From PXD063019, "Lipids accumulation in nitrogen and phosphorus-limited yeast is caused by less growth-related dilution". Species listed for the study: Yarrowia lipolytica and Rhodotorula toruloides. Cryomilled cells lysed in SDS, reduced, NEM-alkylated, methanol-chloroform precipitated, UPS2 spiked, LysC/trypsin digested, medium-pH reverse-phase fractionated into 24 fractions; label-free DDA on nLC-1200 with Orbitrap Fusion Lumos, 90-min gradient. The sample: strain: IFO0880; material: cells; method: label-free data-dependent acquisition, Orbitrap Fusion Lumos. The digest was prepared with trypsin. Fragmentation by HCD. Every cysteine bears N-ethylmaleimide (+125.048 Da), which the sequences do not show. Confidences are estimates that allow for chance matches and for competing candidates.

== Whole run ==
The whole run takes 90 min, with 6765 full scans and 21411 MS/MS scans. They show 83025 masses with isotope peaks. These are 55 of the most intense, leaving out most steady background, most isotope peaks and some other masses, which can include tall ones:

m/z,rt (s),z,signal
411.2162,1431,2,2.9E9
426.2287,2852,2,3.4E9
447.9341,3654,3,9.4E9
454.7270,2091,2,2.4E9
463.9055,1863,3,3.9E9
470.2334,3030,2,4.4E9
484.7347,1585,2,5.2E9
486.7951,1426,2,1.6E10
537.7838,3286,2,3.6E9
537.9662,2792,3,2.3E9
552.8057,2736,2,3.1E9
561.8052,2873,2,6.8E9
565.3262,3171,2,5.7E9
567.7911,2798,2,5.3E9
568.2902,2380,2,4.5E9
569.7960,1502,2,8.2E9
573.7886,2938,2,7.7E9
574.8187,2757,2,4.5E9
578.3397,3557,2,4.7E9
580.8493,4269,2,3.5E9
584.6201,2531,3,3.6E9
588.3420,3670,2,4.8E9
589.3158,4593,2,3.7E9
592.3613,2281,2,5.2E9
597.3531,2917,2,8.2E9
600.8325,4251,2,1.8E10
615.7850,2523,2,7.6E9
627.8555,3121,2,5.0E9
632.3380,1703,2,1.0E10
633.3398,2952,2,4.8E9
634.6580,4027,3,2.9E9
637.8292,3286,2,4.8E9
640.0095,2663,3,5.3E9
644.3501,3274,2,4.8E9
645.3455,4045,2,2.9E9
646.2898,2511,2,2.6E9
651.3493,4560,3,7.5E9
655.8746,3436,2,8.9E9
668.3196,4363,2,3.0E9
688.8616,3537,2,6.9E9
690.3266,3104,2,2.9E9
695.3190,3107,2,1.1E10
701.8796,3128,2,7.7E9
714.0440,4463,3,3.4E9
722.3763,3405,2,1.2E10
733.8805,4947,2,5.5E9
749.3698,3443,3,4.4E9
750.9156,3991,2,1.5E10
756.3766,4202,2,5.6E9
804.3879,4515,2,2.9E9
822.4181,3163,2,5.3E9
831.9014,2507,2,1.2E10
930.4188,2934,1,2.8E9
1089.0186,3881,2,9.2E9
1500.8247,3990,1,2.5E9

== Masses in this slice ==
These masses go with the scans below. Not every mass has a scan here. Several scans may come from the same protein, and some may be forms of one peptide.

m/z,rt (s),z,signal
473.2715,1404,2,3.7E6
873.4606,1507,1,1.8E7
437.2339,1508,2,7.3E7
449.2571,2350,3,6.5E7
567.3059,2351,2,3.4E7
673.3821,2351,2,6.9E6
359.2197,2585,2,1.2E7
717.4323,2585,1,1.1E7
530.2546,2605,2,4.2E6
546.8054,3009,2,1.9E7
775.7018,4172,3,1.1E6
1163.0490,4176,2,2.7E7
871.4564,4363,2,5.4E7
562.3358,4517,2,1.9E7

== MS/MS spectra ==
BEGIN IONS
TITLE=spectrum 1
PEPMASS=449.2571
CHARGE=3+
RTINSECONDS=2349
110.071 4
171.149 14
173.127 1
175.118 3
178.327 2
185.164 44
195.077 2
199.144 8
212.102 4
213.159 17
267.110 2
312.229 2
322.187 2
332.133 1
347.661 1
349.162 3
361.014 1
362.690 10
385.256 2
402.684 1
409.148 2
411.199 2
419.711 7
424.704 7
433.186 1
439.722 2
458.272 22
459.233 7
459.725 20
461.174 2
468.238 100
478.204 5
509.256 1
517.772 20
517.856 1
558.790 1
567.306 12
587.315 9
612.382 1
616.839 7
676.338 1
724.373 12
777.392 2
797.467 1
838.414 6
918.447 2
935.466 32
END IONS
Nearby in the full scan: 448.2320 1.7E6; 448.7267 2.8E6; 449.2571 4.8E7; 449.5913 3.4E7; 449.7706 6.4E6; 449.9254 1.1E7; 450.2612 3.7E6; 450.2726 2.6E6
Fragment ions:
y8++: 468.24
a2: 185.16
y8: 935.47
y4: 458.27
y9++: 517.77
y8-NH3++: 459.73
b2: 213.16
internal-VV-CO: 171.15
y6: 724.37
y10++: 567.31
y6++: 362.69
y5: 587.32
internal-VV: 199.14
y8-H2O++: 459.23
y11++: 616.84
y7++: 419.71
y7: 838.41
internal-PNHE: 478.20
internal-PN: 212.10
imm. H: 110.07
internal-PNH: 349.16
y1: 175.12
b3: 312.23
y8-NH3: 918.45
y7-NH3++: 411.20
internal-HE: 267.11
y10-NH3++: 558.79
y9-NH3++: 509.26
Putative IDs:
* LVVVPNHEPSVR: 99%

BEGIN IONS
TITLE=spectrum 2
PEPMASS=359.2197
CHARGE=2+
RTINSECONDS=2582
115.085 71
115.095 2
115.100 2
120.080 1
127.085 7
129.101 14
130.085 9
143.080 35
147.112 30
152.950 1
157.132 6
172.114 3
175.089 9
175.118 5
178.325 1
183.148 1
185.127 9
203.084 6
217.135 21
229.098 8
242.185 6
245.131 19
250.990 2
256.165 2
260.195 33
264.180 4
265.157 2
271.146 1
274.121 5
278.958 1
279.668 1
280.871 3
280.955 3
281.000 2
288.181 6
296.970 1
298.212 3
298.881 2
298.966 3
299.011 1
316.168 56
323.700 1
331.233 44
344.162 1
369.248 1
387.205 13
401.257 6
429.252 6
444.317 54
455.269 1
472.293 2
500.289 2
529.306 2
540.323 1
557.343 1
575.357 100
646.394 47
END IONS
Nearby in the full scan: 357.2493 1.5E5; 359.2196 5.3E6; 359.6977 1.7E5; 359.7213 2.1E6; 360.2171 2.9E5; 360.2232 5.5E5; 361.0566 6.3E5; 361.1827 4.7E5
Fragment ions:
y5: 575.36
a2: 115.09
internal-AML: 316.17
y4: 444.32
y6: 646.39
y3: 331.23
b2: 143.08
y2: 260.20
y1: 147.11
internal-ML-CO: 217.14
internal-ML: 245.13
y1-H2O: 129.10
b4: 387.21
y1-NH3: 130.09
internal-LA: 185.13
internal-AM-CO: 175.09
y5++: 288.18
internal-LA-CO: 157.13
y2-H2O: 242.19
internal-MLAL: 429.25
internal-AM: 203.08
b3: 274.12
internal-LAL: 298.21
y5-NH3++: 279.67
y6++: 323.70
Putative IDs:
* AAMLALK: 99%

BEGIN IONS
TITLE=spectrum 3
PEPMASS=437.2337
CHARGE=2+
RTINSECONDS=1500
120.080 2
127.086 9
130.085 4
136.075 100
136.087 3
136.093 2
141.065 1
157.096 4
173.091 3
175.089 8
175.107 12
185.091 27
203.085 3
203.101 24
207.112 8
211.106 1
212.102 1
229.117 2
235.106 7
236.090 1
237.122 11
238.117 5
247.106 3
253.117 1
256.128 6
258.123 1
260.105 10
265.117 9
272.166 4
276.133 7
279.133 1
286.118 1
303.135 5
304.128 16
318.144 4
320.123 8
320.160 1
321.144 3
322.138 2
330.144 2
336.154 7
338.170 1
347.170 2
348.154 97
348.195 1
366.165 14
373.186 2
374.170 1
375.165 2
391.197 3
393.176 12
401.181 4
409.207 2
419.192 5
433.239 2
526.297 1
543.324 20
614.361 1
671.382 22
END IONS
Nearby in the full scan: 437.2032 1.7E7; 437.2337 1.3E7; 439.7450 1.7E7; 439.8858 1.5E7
Fragment ions:
y7: 671.38
y5: 543.32
b3: 260.11
a2: 175.09
y5++: 272.17
b2: 203.09
y6: 614.36
y5-NH3: 526.30
Putative IDs:
* AMGAPATVR: 90%

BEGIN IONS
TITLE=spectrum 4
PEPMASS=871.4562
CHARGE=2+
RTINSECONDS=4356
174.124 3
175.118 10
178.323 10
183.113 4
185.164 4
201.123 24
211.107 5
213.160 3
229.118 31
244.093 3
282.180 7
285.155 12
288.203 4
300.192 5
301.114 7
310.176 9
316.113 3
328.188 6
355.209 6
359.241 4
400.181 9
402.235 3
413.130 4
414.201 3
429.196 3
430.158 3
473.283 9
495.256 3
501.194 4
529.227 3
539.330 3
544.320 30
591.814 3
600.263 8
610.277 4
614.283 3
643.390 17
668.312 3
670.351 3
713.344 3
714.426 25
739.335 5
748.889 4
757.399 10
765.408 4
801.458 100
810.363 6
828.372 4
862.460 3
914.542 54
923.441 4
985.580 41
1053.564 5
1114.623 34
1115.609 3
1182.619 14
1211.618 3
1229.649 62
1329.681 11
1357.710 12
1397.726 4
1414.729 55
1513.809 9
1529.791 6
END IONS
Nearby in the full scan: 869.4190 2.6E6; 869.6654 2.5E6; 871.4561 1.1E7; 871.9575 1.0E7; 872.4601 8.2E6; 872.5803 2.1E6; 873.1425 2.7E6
Fragment ions:
y8: 801.46
y12: 1229.65
y14: 1414.73
y9: 914.54
y10: 985.58
y11: 1114.62
b2: 229.12
y5: 544.32
y7: 714.43
a2: 201.12
y6: 643.39
internal-VGQ: 285.16
y13: 1357.71
y1: 175.12
y15++: 757.40
b3-H2O: 310.18
y4: 473.28
y15: 1513.81
internal-VGQD: 400.18
internal-GQD: 301.11
b8-H2O: 810.36
b3: 328.19
a3: 300.19
b2-H2O: 211.11
y3: 359.24
b8: 828.37
y15-NH3++: 748.89
y2: 288.20
b6-H2O: 610.28
b9-H2O: 923.44
internal-GQDE: 430.16
precursor-H2O++: 862.46
internal-QD: 244.09
internal-DEA: 316.11
b5-H2O: 495.26
internal-DEAI: 429.20
y13-H2O++: 670.35
Putative IDs:
* EVVGQDEAISAVANAIR: 99%

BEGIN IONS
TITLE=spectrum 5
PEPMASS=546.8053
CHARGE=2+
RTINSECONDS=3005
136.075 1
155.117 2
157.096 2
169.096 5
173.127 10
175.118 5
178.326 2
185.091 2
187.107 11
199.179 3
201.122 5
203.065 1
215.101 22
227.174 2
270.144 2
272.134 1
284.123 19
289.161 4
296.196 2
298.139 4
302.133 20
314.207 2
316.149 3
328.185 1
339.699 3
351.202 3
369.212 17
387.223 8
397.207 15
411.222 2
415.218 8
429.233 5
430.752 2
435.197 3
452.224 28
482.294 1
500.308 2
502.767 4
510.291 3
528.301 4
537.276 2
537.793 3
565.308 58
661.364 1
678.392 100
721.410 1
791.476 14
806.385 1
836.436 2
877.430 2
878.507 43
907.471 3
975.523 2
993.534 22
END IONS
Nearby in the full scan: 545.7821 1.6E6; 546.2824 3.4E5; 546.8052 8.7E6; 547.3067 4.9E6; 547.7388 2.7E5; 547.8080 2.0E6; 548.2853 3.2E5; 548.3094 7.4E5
Fragment ions:
y5: 678.39
y4: 565.31
y7: 878.51
y3: 452.22
b2: 215.10
y8: 993.53
b3: 302.13
b3-H2O: 284.12
b4-H2O: 397.21
y6: 791.48
a2: 187.11
internal-SI-CO: 173.13
b4: 415.22
a4: 387.22
internal-DSII: 429.23
internal-SI: 201.12
y1: 175.12
b5: 528.30
y2: 289.16
internal-DSI-H2O: 298.14
internal-DSI: 316.15
y5++: 339.70
b5-H2O: 510.29
internal-II-CO: 199.18
y3-NH3: 435.20
y7-H2O++: 430.75
y8-H2O: 975.52
internal-SII: 314.21
internal-II: 227.17
a5: 500.31
internal-SII-H2O: 296.20
imm. Y: 136.08
internal-DS: 203.07
y2-NH3: 272.13
y5-NH3: 661.36
Putative IDs:
* VDSIIIYNR: 99%

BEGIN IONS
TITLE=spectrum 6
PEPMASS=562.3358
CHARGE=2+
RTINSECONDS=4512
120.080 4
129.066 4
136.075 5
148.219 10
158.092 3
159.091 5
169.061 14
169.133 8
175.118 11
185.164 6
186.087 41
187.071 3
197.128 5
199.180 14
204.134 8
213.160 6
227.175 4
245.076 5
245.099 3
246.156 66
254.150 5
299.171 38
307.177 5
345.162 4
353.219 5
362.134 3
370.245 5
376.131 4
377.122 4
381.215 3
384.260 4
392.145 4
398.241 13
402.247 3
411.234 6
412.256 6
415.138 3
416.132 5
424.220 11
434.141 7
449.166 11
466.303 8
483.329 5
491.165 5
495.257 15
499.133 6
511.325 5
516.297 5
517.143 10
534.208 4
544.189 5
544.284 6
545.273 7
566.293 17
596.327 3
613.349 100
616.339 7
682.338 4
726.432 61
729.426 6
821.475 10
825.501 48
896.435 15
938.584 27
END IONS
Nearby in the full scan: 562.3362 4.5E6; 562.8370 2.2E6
Fragment ions:
y5: 613.35
y6: 726.43
y7: 825.50
b2: 186.09
b3: 299.17
y8: 938.58
b2-NH3: 169.06
b4: 398.24
y1: 175.12
internal-LV: 213.16
internal-LV-CO: 185.16
a4: 370.25
b5: 511.33
a5: 483.33
y5++: 307.18
y4: 516.30
a2: 158.09
b4-NH3: 381.22
y5-NH3: 596.33
Putative IDs:
* GQLVLPPLMR: 99%

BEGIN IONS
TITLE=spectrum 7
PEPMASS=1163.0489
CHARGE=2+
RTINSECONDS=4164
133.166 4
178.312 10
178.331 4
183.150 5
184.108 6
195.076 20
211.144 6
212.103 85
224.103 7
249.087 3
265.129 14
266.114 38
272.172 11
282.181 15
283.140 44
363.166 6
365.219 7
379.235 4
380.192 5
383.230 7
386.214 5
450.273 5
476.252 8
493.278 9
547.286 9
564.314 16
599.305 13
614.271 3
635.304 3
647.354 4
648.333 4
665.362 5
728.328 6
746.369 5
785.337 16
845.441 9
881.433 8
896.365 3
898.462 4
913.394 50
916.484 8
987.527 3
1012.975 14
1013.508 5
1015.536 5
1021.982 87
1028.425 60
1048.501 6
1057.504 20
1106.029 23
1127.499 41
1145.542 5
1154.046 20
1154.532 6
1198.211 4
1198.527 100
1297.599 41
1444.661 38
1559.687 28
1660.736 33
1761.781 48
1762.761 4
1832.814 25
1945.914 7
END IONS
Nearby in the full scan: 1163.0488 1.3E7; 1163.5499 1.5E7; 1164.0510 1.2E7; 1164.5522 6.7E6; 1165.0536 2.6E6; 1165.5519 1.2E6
Fragment ions:
y10: 1198.53
y18++: 1021.98
b2: 212.10
y8: 1028.43
y7: 913.39
y15: 1761.78
b3: 283.14
y9: 1127.50
y11: 1297.60
y12: 1444.66
b3-NH3: 266.11
y14: 1660.74
y13: 1559.69
y16: 1832.81
y20++: 1106.03
precursor-H2O++: 1154.05
y19++: 1057.50
b2-NH3: 195.08
y6: 785.34
b6: 564.31
internal-APL: 282.18
b3-H2O: 265.13
y18-H2O++: 1012.98
internal-PLATTD: 599.31
y2: 272.17
b6-NH3: 547.29
b5: 493.28
b9: 881.43
b5-NH3: 476.25
y17: 1945.91
internal-PLAT: 383.23
precursor-NH3++: 1154.53
internal-PL: 211.14
b4-NH3: 363.17
a2: 184.11
y19-H2O++: 1048.50
internal-PL-CO: 183.15
y3: 386.21
b7: 665.36
b4: 380.19
internal-PAPLA: 450.27
internal-PAPL: 379.24
b7-NH3: 648.33
b7-H2O: 647.35
y4: 614.27
y7-NH3: 896.37
Putative IDs:
* NPAPLATTDFVAVDQGNCNPR: 99%

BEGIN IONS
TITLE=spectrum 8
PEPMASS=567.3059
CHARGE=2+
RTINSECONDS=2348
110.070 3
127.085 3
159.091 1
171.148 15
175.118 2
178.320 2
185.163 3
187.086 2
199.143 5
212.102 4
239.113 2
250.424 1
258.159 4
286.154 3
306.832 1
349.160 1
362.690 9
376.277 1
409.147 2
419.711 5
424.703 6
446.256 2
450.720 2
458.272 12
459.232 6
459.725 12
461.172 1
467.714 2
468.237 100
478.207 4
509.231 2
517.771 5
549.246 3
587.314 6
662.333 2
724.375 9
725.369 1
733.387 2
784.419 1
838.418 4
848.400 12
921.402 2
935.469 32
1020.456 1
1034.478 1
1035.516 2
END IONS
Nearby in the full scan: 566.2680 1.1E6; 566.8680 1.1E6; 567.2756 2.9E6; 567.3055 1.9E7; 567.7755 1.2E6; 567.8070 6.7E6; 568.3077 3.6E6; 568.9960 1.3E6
Relative to scan 1, the neutral mass is about 212.15 Da lighter. The two peak together, so the shorter may have broken off the longer in the ion source. Recurring here: scan 1's y5, y6, y6++, y7, y7++, y8, y8++ and y9++.
Fragment ions:
y8++: 468.24
y8: 935.47
a2: 171.15
y4: 458.27
y8-NH3++: 459.73
y6++: 362.69
y6: 724.38
y8-H2O++: 459.23
y5: 587.31
y7++: 419.71
b2: 199.14
y9++: 517.77
internal-PN: 212.10
y7: 838.42
internal-PNHE: 478.21
imm. H: 110.07
y1: 175.12
internal-PNH: 349.16
Putative IDs:
* VVPNHEPSVR: 99%

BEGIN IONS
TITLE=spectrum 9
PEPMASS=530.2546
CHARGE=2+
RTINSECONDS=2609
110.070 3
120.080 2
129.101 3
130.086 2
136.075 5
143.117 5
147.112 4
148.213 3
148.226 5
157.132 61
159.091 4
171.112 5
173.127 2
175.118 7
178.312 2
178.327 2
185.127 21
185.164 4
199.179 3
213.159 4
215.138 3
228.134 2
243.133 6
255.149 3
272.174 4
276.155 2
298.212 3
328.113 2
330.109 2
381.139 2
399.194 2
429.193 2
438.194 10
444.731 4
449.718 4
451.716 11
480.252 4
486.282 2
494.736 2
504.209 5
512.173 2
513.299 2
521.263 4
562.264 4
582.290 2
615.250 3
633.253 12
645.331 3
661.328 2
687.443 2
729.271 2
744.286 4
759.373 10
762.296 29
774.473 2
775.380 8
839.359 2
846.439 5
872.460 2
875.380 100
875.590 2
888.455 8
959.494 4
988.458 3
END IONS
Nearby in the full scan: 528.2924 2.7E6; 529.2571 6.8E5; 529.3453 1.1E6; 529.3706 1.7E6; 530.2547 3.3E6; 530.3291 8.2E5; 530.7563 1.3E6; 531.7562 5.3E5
Fragment ions:
y6: 875.38
a2: 157.13
y5: 762.30
b2: 185.13
y4: 633.25
y6++: 438.19
internal-LE: 243.13
y3: 504.21
y5-H2O: 744.29
y1: 147.11
internal-LE-CO: 215.14
y1-H2O: 129.10
b3: 298.21
y7: 988.46
y6-H2O++: 429.19
y1-NH3: 130.09
y7++: 494.74
y2: 276.16
Putative IDs:
* AILEECEK: 99%

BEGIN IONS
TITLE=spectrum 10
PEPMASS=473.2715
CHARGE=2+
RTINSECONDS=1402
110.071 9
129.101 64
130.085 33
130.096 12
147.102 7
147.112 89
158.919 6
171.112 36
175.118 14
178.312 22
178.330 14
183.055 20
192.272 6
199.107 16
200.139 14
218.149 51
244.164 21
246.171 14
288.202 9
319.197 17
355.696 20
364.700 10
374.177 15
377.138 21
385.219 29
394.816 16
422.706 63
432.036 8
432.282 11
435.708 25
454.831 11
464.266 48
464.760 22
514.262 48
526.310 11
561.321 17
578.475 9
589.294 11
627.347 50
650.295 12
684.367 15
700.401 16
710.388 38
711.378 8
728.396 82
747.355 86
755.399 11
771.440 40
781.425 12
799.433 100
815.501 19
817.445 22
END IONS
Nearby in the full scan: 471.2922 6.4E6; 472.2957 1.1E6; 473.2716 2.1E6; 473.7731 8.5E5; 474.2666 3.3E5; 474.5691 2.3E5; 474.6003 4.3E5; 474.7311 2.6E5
Fragment ions:
b7: 799.43
y1: 147.11
b6: 728.40
y1-H2O: 129.10
y2: 218.15
b5: 627.35
precursor-H2O++: 464.27
b4: 514.26
a7: 771.44
b6-H2O: 710.39
y1-NH3: 130.09
b3: 385.22
precursor-NH3++: 464.76
b6-H2O++: 355.70
y3: 319.20
y5: 561.32
a6: 700.40
y2-H2O: 200.14
b7-H2O: 781.43
y4: 432.28
b6++: 364.70
b6-NH3: 711.38
Putative IDs:
* RIDELTAK: 85%

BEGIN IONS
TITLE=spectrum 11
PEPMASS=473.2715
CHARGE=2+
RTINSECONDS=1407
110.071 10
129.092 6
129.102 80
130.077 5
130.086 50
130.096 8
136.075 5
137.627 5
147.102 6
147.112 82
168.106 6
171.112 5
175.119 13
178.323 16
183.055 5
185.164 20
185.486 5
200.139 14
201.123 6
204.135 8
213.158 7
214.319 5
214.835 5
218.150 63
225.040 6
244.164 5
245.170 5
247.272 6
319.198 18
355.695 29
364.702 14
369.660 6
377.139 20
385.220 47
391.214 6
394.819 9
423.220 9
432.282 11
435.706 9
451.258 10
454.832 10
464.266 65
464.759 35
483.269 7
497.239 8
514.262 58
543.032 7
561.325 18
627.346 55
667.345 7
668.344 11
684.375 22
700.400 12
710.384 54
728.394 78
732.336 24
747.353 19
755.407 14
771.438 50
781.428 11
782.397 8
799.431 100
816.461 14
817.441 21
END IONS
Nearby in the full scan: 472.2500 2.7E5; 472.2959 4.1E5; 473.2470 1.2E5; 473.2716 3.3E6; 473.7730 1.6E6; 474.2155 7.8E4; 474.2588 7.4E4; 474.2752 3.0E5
Same precursor as scan 10 and at about the same time. The peaks in common include scan 10's b6, b6++, b7, y1, y2, y3, y4 and y5.
Fragment ions:
b7: 799.43
y1: 147.11
y1-H2O: 129.10
b6: 728.39
precursor-H2O++: 464.27
y2: 218.15
b4: 514.26
b5: 627.35
b6-H2O: 710.38
y1-NH3: 130.09
a7: 771.44
b3: 385.22
precursor-NH3++: 464.76
b6-H2O++: 355.70
y3: 319.20
y5: 561.33
b6++: 364.70
y2-H2O: 200.14
a6: 700.40
y4: 432.28
b7-H2O: 781.43
b7-NH3: 782.40
b4-NH3: 497.24
b7-H2O++: 391.21
y2-NH3: 201.12
Putative IDs:
* RIDELTAK: 85%

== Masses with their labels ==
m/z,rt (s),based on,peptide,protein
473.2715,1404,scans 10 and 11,RIDELTAK,RHTO0S01e10836g1_1 (A0A061AKZ3)
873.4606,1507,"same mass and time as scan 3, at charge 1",AMGAPATVR,Protein transporter SEC24 (A0A0K3CIY3)
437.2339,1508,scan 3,AMGAPATVR,Protein transporter SEC24 (A0A0K3CIY3)
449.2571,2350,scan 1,LVVVPNHEPSVR,RHTO0S01e10836g1_1 (A0A061AKZ3)
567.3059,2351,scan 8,VVPNHEPSVR,RHTO0S01e10836g1_1 (A0A061AKZ3)
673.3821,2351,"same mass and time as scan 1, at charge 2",LVVVPNHEPSVR,RHTO0S01e10836g1_1 (A0A061AKZ3)
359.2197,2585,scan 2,AAMLALK,Protein transporter SEC24 (A0A0K3CIY3)
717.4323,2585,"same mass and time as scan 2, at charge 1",AAMLALK,Protein transporter SEC24 (A0A0K3CIY3)
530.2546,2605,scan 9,AILEECEK,RHTO0S01e10836g1_1 (A0A061AKZ3)
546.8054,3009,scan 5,VDSIIIYNR,RHTO0S01e10836g1_1 (A0A061AKZ3)
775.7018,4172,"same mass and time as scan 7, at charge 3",NPAPLATTDFVAVDQGNCNPR,Protein transporter SEC24 (A0A0K3CIY3)
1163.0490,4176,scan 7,NPAPLATTDFVAVDQGNCNPR,Protein transporter SEC24 (A0A0K3CIY3)
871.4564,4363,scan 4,EVVGQDEAISAVANAIR,RHTO0S01e10836g1_1 (A0A061AKZ3)
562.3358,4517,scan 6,GQLVLPPLMR,Protein transporter SEC24 (A0A0K3CIY3)

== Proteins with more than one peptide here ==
- Scans 1, 4, 5, 8, 9, 10 and 11: 6 peptides of RHTO0S01e10836g1_1 (RHTO0S_01e10836g, A0A061AKZ3). These scans cover residues 265-272, 487-494, 587-603, 777-785 and 877-888 of its 910 residues.
- Scans 2, 3, 6 and 7: 4 peptides of Protein transporter SEC24 (FGENESH: predicted gene_9.105, A0A0K3CIY3). These scans cover residues 252-272, 544-550, 852-860 and 883-892 of its 1034 residues.